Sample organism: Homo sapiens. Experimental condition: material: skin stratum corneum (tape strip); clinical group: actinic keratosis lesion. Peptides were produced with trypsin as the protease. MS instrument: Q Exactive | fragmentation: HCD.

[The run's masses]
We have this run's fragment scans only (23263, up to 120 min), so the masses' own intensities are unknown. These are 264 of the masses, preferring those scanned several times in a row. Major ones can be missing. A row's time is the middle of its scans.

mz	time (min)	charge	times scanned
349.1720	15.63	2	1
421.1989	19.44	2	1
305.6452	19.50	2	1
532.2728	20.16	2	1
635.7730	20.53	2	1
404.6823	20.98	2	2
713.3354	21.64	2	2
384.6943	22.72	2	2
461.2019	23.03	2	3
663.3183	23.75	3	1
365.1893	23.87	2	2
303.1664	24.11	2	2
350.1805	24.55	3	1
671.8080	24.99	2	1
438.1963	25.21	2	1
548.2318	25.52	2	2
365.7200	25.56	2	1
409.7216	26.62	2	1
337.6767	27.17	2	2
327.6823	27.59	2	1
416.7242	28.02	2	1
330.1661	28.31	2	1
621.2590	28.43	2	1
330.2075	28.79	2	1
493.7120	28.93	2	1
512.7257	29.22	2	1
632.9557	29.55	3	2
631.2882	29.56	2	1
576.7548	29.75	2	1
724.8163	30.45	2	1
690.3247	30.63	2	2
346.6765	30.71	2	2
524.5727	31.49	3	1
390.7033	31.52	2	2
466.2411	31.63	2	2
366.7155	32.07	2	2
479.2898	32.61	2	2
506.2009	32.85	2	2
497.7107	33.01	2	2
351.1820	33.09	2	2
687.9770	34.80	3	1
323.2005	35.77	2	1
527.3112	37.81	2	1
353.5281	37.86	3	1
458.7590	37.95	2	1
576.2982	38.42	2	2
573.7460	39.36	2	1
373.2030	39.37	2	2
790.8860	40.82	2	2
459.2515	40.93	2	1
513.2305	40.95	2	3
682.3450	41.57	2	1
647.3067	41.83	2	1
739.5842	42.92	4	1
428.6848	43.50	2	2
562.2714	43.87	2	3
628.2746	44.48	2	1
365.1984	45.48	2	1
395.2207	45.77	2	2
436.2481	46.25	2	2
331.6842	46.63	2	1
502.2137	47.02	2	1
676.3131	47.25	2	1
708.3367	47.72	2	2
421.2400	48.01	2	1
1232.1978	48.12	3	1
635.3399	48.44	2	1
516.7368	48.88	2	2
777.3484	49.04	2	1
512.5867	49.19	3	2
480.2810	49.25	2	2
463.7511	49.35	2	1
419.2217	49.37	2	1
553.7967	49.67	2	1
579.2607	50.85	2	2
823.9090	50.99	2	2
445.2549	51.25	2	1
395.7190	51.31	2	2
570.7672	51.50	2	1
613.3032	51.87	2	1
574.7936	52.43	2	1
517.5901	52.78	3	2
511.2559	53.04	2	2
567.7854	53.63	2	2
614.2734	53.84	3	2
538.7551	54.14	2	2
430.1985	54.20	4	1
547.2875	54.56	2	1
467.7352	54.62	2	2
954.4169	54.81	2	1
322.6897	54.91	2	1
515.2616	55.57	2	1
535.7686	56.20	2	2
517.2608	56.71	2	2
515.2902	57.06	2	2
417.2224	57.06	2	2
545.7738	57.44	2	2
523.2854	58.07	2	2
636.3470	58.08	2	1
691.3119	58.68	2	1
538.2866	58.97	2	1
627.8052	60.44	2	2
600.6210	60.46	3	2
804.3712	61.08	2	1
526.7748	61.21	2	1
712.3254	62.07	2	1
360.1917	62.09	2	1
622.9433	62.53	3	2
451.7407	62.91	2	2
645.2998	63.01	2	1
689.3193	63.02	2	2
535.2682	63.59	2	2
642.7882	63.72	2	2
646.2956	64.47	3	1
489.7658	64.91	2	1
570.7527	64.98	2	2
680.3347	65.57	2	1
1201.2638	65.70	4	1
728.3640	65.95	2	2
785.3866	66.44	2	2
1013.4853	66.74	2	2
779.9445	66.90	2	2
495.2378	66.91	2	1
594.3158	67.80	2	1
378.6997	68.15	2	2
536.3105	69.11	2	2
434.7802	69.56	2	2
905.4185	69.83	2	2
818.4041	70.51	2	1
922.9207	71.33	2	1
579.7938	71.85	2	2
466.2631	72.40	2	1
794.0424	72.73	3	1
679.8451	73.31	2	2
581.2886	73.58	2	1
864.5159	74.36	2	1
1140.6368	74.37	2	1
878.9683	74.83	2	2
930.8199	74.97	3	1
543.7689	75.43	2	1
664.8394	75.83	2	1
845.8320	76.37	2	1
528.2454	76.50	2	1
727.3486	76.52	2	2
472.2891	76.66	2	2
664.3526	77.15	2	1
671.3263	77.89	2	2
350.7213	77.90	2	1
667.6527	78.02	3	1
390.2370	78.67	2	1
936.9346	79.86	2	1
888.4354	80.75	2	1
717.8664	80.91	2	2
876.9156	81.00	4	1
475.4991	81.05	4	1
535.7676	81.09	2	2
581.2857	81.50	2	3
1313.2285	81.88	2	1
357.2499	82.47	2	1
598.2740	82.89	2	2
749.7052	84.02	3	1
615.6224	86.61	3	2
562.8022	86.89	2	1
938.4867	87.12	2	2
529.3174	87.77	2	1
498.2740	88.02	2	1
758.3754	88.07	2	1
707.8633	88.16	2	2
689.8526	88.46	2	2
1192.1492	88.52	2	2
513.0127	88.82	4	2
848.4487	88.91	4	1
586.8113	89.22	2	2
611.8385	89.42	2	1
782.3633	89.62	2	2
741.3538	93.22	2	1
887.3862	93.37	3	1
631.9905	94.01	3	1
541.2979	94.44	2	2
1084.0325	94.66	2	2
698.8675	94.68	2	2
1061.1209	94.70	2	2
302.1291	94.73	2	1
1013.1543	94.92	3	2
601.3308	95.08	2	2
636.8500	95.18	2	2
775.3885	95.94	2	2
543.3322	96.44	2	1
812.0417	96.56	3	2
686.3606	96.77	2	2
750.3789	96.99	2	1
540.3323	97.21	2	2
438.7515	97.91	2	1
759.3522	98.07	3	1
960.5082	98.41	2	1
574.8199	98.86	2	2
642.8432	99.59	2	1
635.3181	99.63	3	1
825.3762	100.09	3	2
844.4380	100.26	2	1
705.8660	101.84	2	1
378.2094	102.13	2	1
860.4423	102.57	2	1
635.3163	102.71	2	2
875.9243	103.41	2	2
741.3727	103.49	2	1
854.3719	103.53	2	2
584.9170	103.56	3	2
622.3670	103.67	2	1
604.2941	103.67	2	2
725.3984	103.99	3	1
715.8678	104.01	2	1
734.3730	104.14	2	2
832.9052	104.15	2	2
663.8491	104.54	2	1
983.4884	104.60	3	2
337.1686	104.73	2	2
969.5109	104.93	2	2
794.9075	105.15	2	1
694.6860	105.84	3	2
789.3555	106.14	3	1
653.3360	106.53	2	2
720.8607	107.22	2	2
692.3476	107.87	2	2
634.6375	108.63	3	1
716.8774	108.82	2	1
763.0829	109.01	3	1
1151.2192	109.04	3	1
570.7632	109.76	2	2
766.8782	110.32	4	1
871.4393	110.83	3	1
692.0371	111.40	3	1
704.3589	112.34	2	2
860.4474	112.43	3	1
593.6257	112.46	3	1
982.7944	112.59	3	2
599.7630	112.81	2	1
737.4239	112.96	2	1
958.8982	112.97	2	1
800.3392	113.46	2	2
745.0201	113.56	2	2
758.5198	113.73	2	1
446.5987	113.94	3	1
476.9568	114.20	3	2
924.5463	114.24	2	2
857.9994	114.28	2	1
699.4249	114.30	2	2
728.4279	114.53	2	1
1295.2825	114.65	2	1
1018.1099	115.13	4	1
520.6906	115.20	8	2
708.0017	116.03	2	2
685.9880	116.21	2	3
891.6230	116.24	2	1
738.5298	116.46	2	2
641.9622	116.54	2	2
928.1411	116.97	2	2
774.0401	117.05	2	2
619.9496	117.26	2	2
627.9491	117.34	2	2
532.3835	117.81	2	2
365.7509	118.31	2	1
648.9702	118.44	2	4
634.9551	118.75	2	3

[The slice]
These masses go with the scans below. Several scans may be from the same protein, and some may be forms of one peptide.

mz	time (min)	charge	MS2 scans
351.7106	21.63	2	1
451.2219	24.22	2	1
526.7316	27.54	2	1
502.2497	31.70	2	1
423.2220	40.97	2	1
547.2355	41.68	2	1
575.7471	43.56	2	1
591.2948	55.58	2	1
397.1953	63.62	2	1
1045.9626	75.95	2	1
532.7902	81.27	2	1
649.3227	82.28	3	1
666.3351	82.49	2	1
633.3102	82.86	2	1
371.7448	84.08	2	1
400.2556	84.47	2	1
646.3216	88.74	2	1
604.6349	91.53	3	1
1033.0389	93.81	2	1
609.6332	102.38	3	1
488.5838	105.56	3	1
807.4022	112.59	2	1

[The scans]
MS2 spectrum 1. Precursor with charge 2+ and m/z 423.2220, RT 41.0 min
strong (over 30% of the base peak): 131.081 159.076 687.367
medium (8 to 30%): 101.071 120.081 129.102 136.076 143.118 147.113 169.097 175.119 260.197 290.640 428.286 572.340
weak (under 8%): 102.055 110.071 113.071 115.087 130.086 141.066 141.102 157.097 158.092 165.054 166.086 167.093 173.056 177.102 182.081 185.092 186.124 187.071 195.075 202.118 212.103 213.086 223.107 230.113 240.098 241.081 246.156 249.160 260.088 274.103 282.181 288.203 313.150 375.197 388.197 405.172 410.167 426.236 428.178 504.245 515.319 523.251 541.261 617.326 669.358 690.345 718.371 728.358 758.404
Peptide call: SADGSPALK (prob. 99%)
Peak annotations: y1 at 147.113, y2 at 260.197, y4 at 428.286, y5 at 515.319, y6 at 572.340, y7 at 687.367, y8 at 758.404, b2 at 159.076, b3 at 274.103, y1-H2O at 129.102, y1-NH3 at 130.086, y5-H2O(2+) at 249.160, y7-H2O at 669.358, b2-H2O at 141.066, a2 at 131.081, int. PA-CO at 141.102, int. SP-CO at 157.097, int. PA at 169.097, int. DG at 173.056, int. SP at 185.092, int. AD at 187.071, int. DGS at 260.088, int. PAL at 282.181, int. GSPA at 313.150

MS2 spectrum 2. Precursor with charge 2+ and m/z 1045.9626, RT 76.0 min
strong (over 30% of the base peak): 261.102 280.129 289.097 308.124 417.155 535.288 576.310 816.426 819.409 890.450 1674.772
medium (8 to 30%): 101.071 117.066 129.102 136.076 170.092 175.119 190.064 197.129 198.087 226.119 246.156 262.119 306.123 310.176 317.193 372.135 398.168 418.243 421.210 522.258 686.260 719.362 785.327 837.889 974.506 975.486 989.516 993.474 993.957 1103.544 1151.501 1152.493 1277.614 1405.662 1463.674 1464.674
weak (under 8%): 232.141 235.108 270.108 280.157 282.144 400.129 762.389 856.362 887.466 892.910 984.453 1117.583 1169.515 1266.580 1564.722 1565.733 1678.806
Peptide call: (+57.02)-C(+57.02)AQPGDQC(+57.02)QVAGWGTTAAR (prob. 70%); other (prob. 30%)
Peak annotations: y1 at 175.119, y2 at 246.156, y3 at 317.193, y4 at 418.243, y6 at 576.310, y7 at 762.389, y8 at 819.409, y9 at 890.450, y10 at 989.516, y11 at 1117.583, y12 at 1277.614, y13 at 1405.662, y16 at 1674.772, y16(2+) at 837.889, b2 at 289.097, b3 at 417.155, b6 at 686.260, y17-H2O(2+) at 892.910, b3-NH3 at 400.129, a1 at 190.064, a2 at 261.102, int. QP at 226.119, int. PGD at 270.108, int. QPGD at 398.168, Imm-Q at 101.071

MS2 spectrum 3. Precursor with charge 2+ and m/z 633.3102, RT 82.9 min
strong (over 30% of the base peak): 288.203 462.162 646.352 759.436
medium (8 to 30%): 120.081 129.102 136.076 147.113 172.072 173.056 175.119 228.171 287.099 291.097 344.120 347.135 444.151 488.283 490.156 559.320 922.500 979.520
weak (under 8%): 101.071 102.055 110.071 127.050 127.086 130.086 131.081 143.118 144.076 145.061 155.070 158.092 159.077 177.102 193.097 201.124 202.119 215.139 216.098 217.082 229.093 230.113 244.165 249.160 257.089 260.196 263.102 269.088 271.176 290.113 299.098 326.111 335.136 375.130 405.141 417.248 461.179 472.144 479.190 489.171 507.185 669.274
Peptide call: DGNGYISAAELR (prob. 99%)
Peak annotations: y1 at 175.119, y2 at 288.203, y3 at 417.248, y4 at 488.283, y5 at 559.320, y6 at 646.352, y7 at 759.436, y8 at 922.500, y9 at 979.520, b2 at 173.056, b3 at 287.099, b4 at 344.120, b5 at 507.185, y1-NH3 at 158.092, y2-NH3 at 271.176, b3-H2O at 269.088, b4-H2O at 326.111, b5-H2O at 489.171, b5-NH3 at 490.156, a2 at 145.061, a5 at 479.190, int. SA-CO at 131.081, int. GN-CO at 144.076, int. SA at 159.077, int. GN at 172.072, int. IS at 201.124, int. GNG at 229.093, int. SAA at 230.113, int. NGY at 335.136, Imm-E at 102.055, Imm-Y at 136.076

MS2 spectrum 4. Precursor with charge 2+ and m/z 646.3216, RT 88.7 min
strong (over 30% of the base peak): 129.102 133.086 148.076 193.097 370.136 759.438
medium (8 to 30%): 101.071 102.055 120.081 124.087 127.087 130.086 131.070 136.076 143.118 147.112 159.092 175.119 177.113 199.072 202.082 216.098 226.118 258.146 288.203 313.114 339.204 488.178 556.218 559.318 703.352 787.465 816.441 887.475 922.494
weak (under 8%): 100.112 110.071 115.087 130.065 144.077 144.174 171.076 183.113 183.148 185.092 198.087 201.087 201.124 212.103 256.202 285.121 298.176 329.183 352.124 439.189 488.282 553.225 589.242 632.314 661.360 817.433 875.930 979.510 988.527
Relative to scan 3, the neutral mass is about 26.02 Da heavier. Shared peaks include that scan's y1, y2, y4, y5, y7, y8 and y9. Shifted by that mass: that scan's b2 to 199.072, b3 to 313.114, b4 to 370.136.
Peptide call: (+26.02)-DGNGYISAAELR (prob. 85%); other (prob. 15%)
Peak annotations: y1 at 175.119, y2 at 288.203, y4 at 488.282, y5 at 559.318, y7 at 759.438, y8 at 922.494, y9 at 979.510, b2 at 199.072, b3 at 313.114, b4 at 370.136, b4-H2O at 352.124, a2 at 171.076, a3 at 285.121, Imm-E at 102.055, Imm-Y at 136.076

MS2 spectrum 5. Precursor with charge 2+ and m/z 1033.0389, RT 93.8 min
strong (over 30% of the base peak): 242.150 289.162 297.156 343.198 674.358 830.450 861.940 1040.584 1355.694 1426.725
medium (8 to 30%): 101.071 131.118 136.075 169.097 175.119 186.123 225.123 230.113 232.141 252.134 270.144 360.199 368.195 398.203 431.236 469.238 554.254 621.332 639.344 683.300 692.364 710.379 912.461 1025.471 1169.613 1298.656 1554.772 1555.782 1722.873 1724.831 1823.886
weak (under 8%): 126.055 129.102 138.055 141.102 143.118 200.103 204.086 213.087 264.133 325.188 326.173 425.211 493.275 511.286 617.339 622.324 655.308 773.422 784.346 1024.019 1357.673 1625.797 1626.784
Peptide call: LQTPAQAGEEPLGVGSVAAGGR (prob. 99%)
Peak annotations: y1 at 175.119, y2 at 232.141, y3 at 289.162, y4 at 360.199, y5 at 431.236, y7 at 617.339, y8 at 674.358, y9 at 773.422, y10 at 830.450, y12 at 1040.584, y13 at 1169.613, y14 at 1298.656, y15 at 1355.694, y16 at 1426.725, y17 at 1554.772, y18 at 1625.797, y19 at 1722.873, y19(2+) at 861.940, y20(2+) at 912.461, b2 at 242.150, b3 at 343.198, b5 at 511.286, b6 at 639.344, b7 at 710.379, b10 at 1025.471, b2-NH3 at 225.123, b3-H2O at 325.188, b3-NH3 at 326.173, b5-H2O at 493.275, b6-H2O at 621.332, b6-NH3 at 622.324, b7-H2O at 692.364, precursor-H2O(2+) at 1024.019, int. PA-CO at 141.102, int. PA at 169.097, int. AQ at 200.103, int. QT at 230.113, int. TPA-H2O at 252.134, int. TPA at 270.144, int. PAQ at 297.156, int. PAQA at 368.195, int. QTPA at 398.203, int. PAQAG at 425.211, int. PAQAGE at 554.254, Imm-Q at 101.071, y17 isotope at 1555.782

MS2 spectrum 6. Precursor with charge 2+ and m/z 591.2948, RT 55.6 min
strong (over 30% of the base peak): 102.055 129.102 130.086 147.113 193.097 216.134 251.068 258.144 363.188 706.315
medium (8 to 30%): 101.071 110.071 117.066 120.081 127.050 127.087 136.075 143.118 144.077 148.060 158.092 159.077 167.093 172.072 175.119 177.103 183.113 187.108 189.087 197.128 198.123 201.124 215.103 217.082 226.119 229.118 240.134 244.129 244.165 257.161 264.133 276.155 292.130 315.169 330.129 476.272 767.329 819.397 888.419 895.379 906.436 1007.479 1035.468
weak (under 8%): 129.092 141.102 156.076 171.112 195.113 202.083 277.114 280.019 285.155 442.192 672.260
Peptide call: (+57.02)-RTFEDISEK (prob. 50%); RTFE(+57.02)DISEK (prob. 10%); other (prob. 40%)
Peak annotations, assuming the first: y1 at 147.113, y2 at 276.155, y3 at 363.188, y4 at 476.272, b5 at 706.315, b6 at 819.397, b7 at 906.436, b8 at 1035.468, y1-H2O at 129.102, y1-NH3 at 130.086, y2-H2O at 258.144, b7-H2O at 888.419, a8 at 1007.479, Imm-E at 102.055, Imm-F at 120.081

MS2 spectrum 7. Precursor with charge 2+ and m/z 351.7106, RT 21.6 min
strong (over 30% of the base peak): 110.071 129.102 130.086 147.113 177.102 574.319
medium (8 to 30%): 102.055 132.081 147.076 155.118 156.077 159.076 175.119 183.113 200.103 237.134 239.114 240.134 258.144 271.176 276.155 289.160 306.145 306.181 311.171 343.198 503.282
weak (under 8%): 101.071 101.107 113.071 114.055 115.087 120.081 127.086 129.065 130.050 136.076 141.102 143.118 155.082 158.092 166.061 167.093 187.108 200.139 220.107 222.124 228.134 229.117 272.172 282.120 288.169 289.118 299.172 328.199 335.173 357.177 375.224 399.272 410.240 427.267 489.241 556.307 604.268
Peptide call: KAGAVEK (prob. 98%)
Peak annotations: y1 at 147.113, y2 at 276.155, y3 at 375.224, y5 at 503.282, y6 at 574.319, b2 at 200.139, b4 at 328.199, b5 at 427.267, b6 at 556.307, y1-H2O at 129.102, y1-NH3 at 130.086, y2-H2O at 258.144, b2-NH3 at 183.113, b3-NH3 at 240.134, b4-NH3 at 311.171, b5-NH3 at 410.240, a1 at 101.107, a5 at 399.272, precursor-NH3(2+) at 343.198, int. AGA at 200.103, int. GAV at 228.134, int. AGAV at 299.172, int. GAVE at 357.177, Imm-E at 102.055

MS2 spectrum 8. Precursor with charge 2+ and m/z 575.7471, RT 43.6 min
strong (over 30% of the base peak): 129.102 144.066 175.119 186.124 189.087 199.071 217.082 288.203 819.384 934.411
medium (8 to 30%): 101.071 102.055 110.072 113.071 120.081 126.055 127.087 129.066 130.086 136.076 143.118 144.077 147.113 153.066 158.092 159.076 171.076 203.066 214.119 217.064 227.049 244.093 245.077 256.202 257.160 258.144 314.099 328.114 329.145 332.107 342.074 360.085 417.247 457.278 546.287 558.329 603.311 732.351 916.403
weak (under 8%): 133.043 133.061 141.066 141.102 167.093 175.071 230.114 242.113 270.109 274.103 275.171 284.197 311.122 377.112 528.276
Peptide call: DTDSE(+57.02)EEIR (prob. 65%); DTDSEE(+57.02)EIR (prob. 10%); other (prob. 25%)
Peak annotations, assuming the first: y1 at 175.119, y2 at 288.203, y3 at 417.247, y4 at 546.287, y5 at 732.351, y6 at 819.384, y7 at 934.411, b2 at 217.082, b3 at 332.107, y1-NH3 at 158.092, y4-H2O at 528.276, y7-H2O at 916.403, b2-H2O at 199.071, b3-H2O at 314.099, a2 at 189.087, int. DS-CO at 175.071, int. DS at 203.066, int. SE(+57.02) at 274.103, Imm-E at 102.055

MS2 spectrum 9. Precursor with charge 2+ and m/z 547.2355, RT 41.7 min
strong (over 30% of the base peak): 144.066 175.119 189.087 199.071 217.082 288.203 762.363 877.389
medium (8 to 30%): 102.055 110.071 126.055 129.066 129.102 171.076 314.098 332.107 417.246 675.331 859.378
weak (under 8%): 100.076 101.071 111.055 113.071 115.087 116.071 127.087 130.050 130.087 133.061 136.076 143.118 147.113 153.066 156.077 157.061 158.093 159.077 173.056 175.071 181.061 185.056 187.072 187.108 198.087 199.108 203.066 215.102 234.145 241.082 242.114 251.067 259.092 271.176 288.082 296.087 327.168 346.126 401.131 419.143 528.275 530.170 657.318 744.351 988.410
Peptide call: DTDSEEEIR (prob. 99%)
Peak annotations: y1 at 175.119, y2 at 288.203, y3 at 417.246, y5 at 675.331, y6 at 762.363, y7 at 877.389, b2 at 217.082, b3 at 332.107, b4 at 419.143, y1-NH3 at 158.093, y2-NH3 at 271.176, y4-H2O at 528.275, y5-H2O at 657.318, y6-H2O at 744.351, y7-H2O at 859.378, b2-H2O at 199.071, b3-H2O at 314.098, b4-H2O at 401.131, b5-H2O at 530.170, a2 at 189.087, int. DS-CO at 175.071, int. DS-H2O at 185.056, int. DS at 203.066, int. EE-H2O at 241.082, int. EE at 259.092, int. SEE at 346.126, Imm-E at 102.055

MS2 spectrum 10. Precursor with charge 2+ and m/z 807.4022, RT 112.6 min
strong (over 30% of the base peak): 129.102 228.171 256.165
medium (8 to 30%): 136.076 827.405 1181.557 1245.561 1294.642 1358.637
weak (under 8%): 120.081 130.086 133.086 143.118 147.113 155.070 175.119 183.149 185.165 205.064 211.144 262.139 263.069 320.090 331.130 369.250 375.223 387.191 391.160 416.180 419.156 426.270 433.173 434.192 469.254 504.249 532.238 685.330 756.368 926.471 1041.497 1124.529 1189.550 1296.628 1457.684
Peptide call: (+57.02)-VVIGM(+15.99)DVAASEFFR (prob. 70%); other (prob. 30%)
Peak annotations: y1 at 175.119, y3 at 469.254, y5 at 685.330, y6 at 756.368, y7 at 827.405, y8 at 926.471, y9 at 1041.497, y11 at 1245.561, y12 at 1358.637, b2 at 256.165, b3 at 369.250, b4 at 426.270, y10-CH4SO at 1124.529, y11-CH4SO at 1181.557, y12-CH4SO at 1294.642, a1 at 129.102, a2 at 228.171, int. GM(+15.99) at 205.064, int. M(+15.99)D at 263.069, int. GM(+15.99)D at 320.090, int. GM(+15.99)DV at 419.156, int. IGM(+15.99)D at 433.173, Imm-F at 120.081

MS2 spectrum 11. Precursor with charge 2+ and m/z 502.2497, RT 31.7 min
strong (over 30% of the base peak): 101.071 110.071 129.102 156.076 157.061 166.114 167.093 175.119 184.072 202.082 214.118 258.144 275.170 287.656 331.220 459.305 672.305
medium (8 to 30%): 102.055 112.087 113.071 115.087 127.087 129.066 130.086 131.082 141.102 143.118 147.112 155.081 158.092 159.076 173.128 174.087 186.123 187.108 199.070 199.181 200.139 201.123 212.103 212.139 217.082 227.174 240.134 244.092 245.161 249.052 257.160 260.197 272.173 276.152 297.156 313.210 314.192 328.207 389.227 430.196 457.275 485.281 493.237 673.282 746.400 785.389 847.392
Peptide call: (+57.02)-GSLDQDRR (prob. 55%); other (prob. 45%)
Peak annotations: y1 at 175.119, y2 at 331.220, y4(2+) at 287.656, b2 at 202.082, b4 at 430.196, b6 at 673.282, y1-NH3 at 158.092, y2-H2O at 313.210, y2-NH3 at 314.192, y5-NH3 at 672.305, y6-NH3 at 785.389, b2-H2O at 184.072, b3-H2O at 297.156, a2 at 174.087, Imm-Q at 101.071, Imm-R-NH3 at 112.087

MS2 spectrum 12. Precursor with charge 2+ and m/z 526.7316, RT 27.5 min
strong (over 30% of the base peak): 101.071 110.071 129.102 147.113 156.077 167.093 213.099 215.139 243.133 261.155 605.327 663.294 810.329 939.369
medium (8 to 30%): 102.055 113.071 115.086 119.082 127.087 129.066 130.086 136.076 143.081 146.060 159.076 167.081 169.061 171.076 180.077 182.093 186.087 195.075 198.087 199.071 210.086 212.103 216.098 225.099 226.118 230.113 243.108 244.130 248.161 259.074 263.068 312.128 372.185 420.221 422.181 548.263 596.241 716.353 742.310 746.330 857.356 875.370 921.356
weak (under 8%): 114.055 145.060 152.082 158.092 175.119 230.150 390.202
Peptide call: IEM(+15.99)DGTENK (prob. 99%)
Peak annotations: y1 at 147.113, y2 at 261.155, y3 at 390.202, y5 at 548.263, y6 at 663.294, y7 at 810.329, y8 at 939.369, b2 at 243.133, y1-H2O at 129.102, y1-NH3 at 130.086, y2-NH3 at 244.130, y3-H2O at 372.185, y7-CH4SO at 746.330, y8-CH4SO at 875.370, y8-H2O at 921.356, a2 at 215.139, Imm-E at 102.055

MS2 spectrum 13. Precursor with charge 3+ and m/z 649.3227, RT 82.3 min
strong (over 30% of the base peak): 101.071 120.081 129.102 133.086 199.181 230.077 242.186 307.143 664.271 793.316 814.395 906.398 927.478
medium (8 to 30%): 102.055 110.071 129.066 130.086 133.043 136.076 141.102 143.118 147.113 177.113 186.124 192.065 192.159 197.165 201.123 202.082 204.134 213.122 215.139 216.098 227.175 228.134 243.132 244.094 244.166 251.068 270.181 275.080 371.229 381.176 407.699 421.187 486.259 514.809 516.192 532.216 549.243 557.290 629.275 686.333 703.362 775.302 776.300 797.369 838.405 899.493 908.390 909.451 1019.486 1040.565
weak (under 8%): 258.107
Peptide call: KLEE(+57.02)EQIILEDQNC(+57.02)K (prob. 50%); (+57.02)-KLEEEQIILEDQNC(+57.02)K (prob. 10%); KLE(+57.02)EEQIILEDQNC(+57.02)K (prob. 5%); KLEEE(+57.02)QIILEDQNC(+57.02)K (prob. 5%); other (prob. 30%)
Peak annotations, assuming the first: y1 at 147.113, y2 at 307.143, y3 at 421.187, y4 at 549.243, y5 at 664.271, y6 at 793.316, y7 at 906.398, y8 at 1019.486, b2 at 242.186, b3 at 371.229, b4 at 557.290, b5 at 686.333, b6 at 814.395, b6(2+) at 407.699, b7 at 927.478, b8 at 1040.565, y1-H2O at 129.102, y1-NH3 at 130.086, y4-NH3 at 532.216, y6-H2O at 775.302, b3-H2O(2+) at 177.113, b6-NH3 at 797.369, int. II-CO at 199.181, int. LE-CO at 215.139, int. DQ-CO at 216.098, int. II at 227.175, int. LE at 243.132, int. DQ at 244.094, int. EQ at 258.107, int. NC(+57.02) at 275.080, Imm-Q at 101.071, Imm-E at 102.055, Imm-C(cam) at 133.043

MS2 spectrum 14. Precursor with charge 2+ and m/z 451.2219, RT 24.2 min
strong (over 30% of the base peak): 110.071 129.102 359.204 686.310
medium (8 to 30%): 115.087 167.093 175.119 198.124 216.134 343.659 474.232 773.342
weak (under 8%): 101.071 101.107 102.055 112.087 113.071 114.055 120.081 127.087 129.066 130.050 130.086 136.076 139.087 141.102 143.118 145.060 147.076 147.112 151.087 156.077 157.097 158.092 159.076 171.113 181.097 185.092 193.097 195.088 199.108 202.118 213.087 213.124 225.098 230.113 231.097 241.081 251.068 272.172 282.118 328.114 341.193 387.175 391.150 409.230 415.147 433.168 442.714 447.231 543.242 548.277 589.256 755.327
Peptide call: KSPDDPSR (prob. 99%)
Peak annotations: y1 at 175.119, y3 at 359.204, y4 at 474.232, y5 at 589.256, y6 at 686.310, y6(2+) at 343.659, y7 at 773.342, y7(2+) at 387.175, b2 at 216.134, b5 at 543.242, y1-NH3 at 158.092, y3-H2O at 341.193, y7-H2O at 755.327, b2-H2O at 198.124, b2-NH3 at 199.108, a1 at 101.107, int. SP-CO at 157.097, int. SP at 185.092, int. PD at 213.087, int. PDD at 328.114, int. SPDD at 415.147, Imm-R-NH3 at 112.087

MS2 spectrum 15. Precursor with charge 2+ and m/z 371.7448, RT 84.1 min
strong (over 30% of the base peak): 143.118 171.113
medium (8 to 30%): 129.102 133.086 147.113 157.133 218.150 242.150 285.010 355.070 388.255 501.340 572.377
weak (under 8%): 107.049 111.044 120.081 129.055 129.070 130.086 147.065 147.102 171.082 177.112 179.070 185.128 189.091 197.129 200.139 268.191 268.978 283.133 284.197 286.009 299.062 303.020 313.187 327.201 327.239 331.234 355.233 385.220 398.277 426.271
Peptide call: GLALGIAK (prob. 98%)
Peak annotations: y1 at 147.113, y2 at 218.150, y3 at 331.234, y4 at 388.255, y5 at 501.340, y6 at 572.377, b2 at 171.113, b3 at 242.150, b4 at 355.233, y1-H2O at 129.102, y1-NH3 at 130.086, y2-H2O at 200.139, a2 at 143.118, a4 at 327.239, int. LA-CO at 157.133, int. LA at 185.128, int. LGI at 284.197

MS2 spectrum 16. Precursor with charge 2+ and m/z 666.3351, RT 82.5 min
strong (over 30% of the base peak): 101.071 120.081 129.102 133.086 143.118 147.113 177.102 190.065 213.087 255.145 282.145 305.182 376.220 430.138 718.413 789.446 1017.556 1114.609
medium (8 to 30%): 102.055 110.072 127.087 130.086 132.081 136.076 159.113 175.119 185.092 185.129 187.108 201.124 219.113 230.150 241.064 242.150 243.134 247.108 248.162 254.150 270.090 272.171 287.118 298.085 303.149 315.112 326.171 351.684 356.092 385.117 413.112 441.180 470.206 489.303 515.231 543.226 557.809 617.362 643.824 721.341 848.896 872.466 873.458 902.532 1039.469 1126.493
Peptide call: (+57.02)-C(+57.02)PDIATQLAGTK (prob. 90%)
Peak annotations: y1 at 147.113, y2 at 248.162, y3 at 305.182, y4 at 376.220, y5 at 489.303, y6 at 617.362, y7 at 718.413, y8 at 789.446, y9 at 902.532, y10 at 1017.556, y11 at 1114.609, y11(2+) at 557.809, b2 at 315.112, b3 at 430.138, b4 at 543.226, y1-H2O at 129.102, y1-NH3 at 130.086, y2-H2O at 230.150, a1 at 190.065, a2 at 287.118, a4 at 515.231, int. LAG at 242.150, int. PDI at 326.171, Imm-Q at 101.071

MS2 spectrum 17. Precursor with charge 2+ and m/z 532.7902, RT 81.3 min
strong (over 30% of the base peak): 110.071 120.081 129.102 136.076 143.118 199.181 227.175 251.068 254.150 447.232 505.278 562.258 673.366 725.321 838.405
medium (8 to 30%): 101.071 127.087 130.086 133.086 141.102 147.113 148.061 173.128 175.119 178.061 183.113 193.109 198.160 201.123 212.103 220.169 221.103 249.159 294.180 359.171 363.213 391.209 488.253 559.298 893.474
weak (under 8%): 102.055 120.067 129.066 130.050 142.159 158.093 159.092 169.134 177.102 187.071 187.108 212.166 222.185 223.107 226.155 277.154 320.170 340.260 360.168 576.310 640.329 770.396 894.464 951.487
Peptide call: LLIYDASNR (prob. 99%)
Peak annotations: y1 at 175.119, y4 at 447.232, y5 at 562.258, y6 at 725.321, y7 at 838.405, y8 at 951.487, b2 at 227.175, b3 at 340.260, y1-NH3 at 158.093, y3-NH3 at 359.171, a2 at 199.181, Imm-Y at 136.076

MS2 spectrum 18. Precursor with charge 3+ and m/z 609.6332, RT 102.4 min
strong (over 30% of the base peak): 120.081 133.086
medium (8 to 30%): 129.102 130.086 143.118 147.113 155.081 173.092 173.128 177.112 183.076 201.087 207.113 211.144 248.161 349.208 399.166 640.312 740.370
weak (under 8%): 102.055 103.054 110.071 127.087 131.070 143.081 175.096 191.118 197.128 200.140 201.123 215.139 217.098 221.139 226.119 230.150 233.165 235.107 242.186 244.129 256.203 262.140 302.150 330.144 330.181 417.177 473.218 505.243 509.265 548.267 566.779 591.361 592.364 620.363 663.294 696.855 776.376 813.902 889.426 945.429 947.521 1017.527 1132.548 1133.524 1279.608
Peptide call: EAFSLFDKD(-18.01)GDGTITTK (prob. 45%); EAFSLFDKDGD(-18.01)GTITTK (prob. 45%)
Peak annotations, assuming the first: y1 at 147.113, y2 at 248.161, y3 at 349.208, y6 at 620.363, y9 at 889.426, y10 at 1017.527, y10(2+) at 509.265, y11 at 1132.548, y11(2+) at 566.779, y12 at 1279.608, y12(2+) at 640.312, y13(2+) at 696.855, y14(2+) at 740.370, y15(2+) at 813.902, b2 at 201.087, b5 at 548.267, y1-H2O at 129.102, y1-NH3 at 130.086, y2-H2O at 230.150, b2-H2O at 183.076, b3-H2O at 330.144, b4-H2O at 417.177, a1 at 102.055, a2 at 173.092, int. SL-CO at 173.128, int. TI-H2O at 197.128, int. SL at 201.123, int. FS-CO at 207.113, int. TI at 215.139, int. FS-H2O at 217.098, int. KD(-18.01) at 226.119, int. FS at 235.107, int. DK at 244.129, Imm-F at 120.081

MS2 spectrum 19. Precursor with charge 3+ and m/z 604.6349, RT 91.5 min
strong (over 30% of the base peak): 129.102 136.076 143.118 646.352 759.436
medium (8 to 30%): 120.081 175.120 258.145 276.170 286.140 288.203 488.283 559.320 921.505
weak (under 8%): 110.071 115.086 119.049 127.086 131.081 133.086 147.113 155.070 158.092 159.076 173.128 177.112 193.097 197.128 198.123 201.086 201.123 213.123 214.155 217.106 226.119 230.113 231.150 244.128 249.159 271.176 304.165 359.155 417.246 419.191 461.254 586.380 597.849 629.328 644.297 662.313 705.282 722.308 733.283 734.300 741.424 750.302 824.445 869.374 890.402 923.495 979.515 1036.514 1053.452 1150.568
Against scan 3, the neutral mass is about 546.28 Da heavier. The peaks in common include scan 3's y1, y2, y3, y4, y5, y6, y7 and y9. Shifted by that mass: scan 3's b4 to 890.402 (b8 here), b5 to 1053.452 (b9 here).
Peptide call: (+57.02)-VFDKDGNGYISAAELR (prob. 75%); other (prob. 25%)
Peak annotations: y1 at 175.120, y2 at 288.203, y3 at 417.246, y4 at 488.283, y5 at 559.320, y6 at 646.352, y7 at 759.436, y9 at 979.515, b2 at 304.165, b3 at 419.191, b5 at 662.313, b8 at 890.402, b9 at 1053.452, y1-NH3 at 158.092, y2-NH3 at 271.176, y6-NH3 at 629.328, y7-H2O at 741.424, b5-H2O at 644.297, a1 at 129.102, a2 at 276.170, int. SA-CO at 131.081, int. SA at 159.076, int. IS-CO at 173.128, int. AE at 201.086, int. IS at 201.123, int. SAA at 230.113, int. DK at 244.128, int. DKD at 359.155, Imm-F at 120.081, Imm-Y at 136.076

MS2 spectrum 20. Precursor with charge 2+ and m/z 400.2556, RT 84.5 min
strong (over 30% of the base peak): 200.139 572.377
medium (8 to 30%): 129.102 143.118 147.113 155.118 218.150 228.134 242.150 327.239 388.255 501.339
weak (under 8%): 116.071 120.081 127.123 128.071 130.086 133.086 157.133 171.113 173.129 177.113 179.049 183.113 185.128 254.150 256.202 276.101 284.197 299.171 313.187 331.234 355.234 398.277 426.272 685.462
Compared with scan 15, this peptide measures about 57.02 Da heavier. The peaks in common include scan 15's y1, y2, y3, y4, y5 and y6. Shifted by that mass: that scan's b2 to 228.134, b3 to 299.171.
Peptide call: (+57.02)-GLALGIAK (prob. 85%); other (prob. 15%)
Peak annotations: y1 at 147.113, y2 at 218.150, y3 at 331.234, y4 at 388.255, y5 at 501.339, y6 at 572.377, y7 at 685.462, b2 at 228.134, b3 at 299.171, y1-H2O at 129.102, y1-NH3 at 130.086, a2 at 200.139, int. LG-CO at 143.118, int. LA-CO at 157.133, int. LG at 171.113, int. LA at 185.128, int. ALG at 242.150, int. LGI at 284.197, int. LALG at 355.234

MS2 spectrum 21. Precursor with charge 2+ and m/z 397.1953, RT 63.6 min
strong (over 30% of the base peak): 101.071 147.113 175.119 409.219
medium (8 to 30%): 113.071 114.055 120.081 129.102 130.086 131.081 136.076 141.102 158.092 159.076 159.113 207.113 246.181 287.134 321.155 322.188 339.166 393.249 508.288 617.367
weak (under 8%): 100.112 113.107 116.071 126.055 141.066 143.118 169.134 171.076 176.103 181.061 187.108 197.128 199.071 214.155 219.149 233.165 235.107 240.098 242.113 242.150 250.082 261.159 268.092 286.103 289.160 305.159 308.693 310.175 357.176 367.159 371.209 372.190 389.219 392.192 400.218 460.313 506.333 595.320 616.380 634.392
Peptide call: (-17.03)-QSSVSFR (prob. 99%)
Peak annotations: y1 at 175.119, y2 at 322.188, y3 at 409.219, y4 at 508.288, y5 at 595.320, b2 at 199.071, b3 at 286.103, y1-NH3 at 158.092, y2-NH3 at 305.159, y3-NH3 at 392.192, y5-H2O(2+) at 289.160, b2-H2O at 181.061, b3-H2O at 268.092, b4-H2O at 367.159, a2 at 171.076, Imm-Q at 101.071, Imm-F at 120.081

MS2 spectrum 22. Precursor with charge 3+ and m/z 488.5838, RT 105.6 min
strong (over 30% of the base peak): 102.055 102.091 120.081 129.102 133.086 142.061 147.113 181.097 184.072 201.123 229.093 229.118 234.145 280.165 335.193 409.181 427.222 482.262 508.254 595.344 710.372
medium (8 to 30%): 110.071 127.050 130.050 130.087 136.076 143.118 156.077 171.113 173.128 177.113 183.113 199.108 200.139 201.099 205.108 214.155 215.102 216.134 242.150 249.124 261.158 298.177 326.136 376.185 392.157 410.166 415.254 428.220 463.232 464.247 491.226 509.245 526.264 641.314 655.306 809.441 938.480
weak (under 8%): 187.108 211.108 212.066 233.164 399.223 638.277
Peptide call: (+57.02)-GNPTVEVDLFTSK (prob. 60%); other (prob. 40%)
Peak annotations: y1 at 147.113, y2 at 234.145, y3 at 335.193, y4 at 482.262, y5 at 595.344, y5(2+) at 298.177, y6 at 710.372, y7 at 809.441, y8 at 938.480, b2 at 229.093, b5 at 526.264, b6 at 655.306, y1-H2O at 129.102, y1-NH3 at 130.087, y2-H2O at 216.134, y4-H2O at 464.247, b2-NH3 at 212.066, b4-H2O at 409.181, b4-NH3 at 410.166, b5-H2O at 508.254, b6-NH3 at 638.277, a2 at 201.099, int. PT-CO at 171.113, int. TV-CO at 173.128, int. PT-H2O at 181.097, int. TV-H2O at 183.113, int. VD-CO at 187.108, int. PT at 199.108, int. TV at 201.123, int. VE-H2O at 211.108, int. VD at 215.102, int. VE at 229.118, int. LF-CO at 233.164, int. FT at 249.124, int. LF at 261.158, int. DLF at 376.185, int. PTVE at 427.222, int. PTVEVD at 641.314, Imm-E at 102.055, Imm-F at 120.081

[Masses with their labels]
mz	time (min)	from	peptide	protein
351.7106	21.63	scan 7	KAGAVEK	ENO1
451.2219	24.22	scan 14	KSPDDPSR	ENO1
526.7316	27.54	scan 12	IEM(+15.99)DGTENK	ENO1
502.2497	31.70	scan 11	(+57.02)-GSLDQDRR (uncertain)	GSS, if the peptide is right
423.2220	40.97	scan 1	SADGSPALK	GSS
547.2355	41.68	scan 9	DTDSEEEIR	CALM1
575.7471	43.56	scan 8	DTDSE(+57.02)EEIR (uncertain)	CALM1, if the peptide is right
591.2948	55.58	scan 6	(+57.02)-RTFEDISEK (uncertain)	GSS, if the peptide is right
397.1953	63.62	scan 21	(-17.03)-QSSVSFR	KRT5 (or a close relative)
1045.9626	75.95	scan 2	(+57.02)-C(+57.02)AQPGDQC(+57.02)QVAGWGTTAAR (uncertain)	KLK10, if the peptide is right
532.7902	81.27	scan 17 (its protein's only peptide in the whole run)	LLIYDASNR	IGKV3D-11 (or a close relative) (rests on one peptide)
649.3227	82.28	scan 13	KLEE(+57.02)EQIILEDQNC(+57.02)K (uncertain)	MYH9, if the peptide is right
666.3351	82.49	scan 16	(+57.02)-C(+57.02)PDIATQLAGTK	GSS
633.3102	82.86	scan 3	DGNGYISAAELR	CALM1
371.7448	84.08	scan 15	GLALGIAK	GSS
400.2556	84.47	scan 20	(+57.02)-GLALGIAK	GSS
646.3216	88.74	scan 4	(+26.02)-DGNGYISAAELR	CALM1
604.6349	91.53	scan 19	(+57.02)-VFDKDGNGYISAAELR (uncertain)	CALM1, if the peptide is right
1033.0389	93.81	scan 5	LQTPAQAGEEPLGVGSVAAGGR	HARS1
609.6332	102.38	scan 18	EAFSLFDKD(-18.01)GDGTITTK (site uncertain)	CALM1
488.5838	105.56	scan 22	(+57.02)-GNPTVEVDLFTSK (uncertain)	ENO1, if the peptide is right
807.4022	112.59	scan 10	(+57.02)-VVIGM(+15.99)DVAASEFFR (uncertain)	ENO1, if the peptide is right

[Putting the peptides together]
- Scans 1, 15, 16 and 20: 3 peptides of Glutathione synthetase (GSS, P48637). These scans cover residues 133-141, 187-194 and 294-305 of its 474 residues. Scans 6 and 11 may belong here too.
- Scans 3, 4, 9 and 18: 3 peptides of Calmodulin-1 (CALM1, P0DP23). These scans cover residues 15-31, 79-87 and 96-107 of its 149 residues. Scans 8 and 19 may belong here too.
- Scans 7, 12 and 14: 3 peptides of Alpha-enolase (ENO1, P06733). These scans cover residues 95-103, 120-126 and 262-269 of its 434 residues. Scans 10 and 22 may belong here too.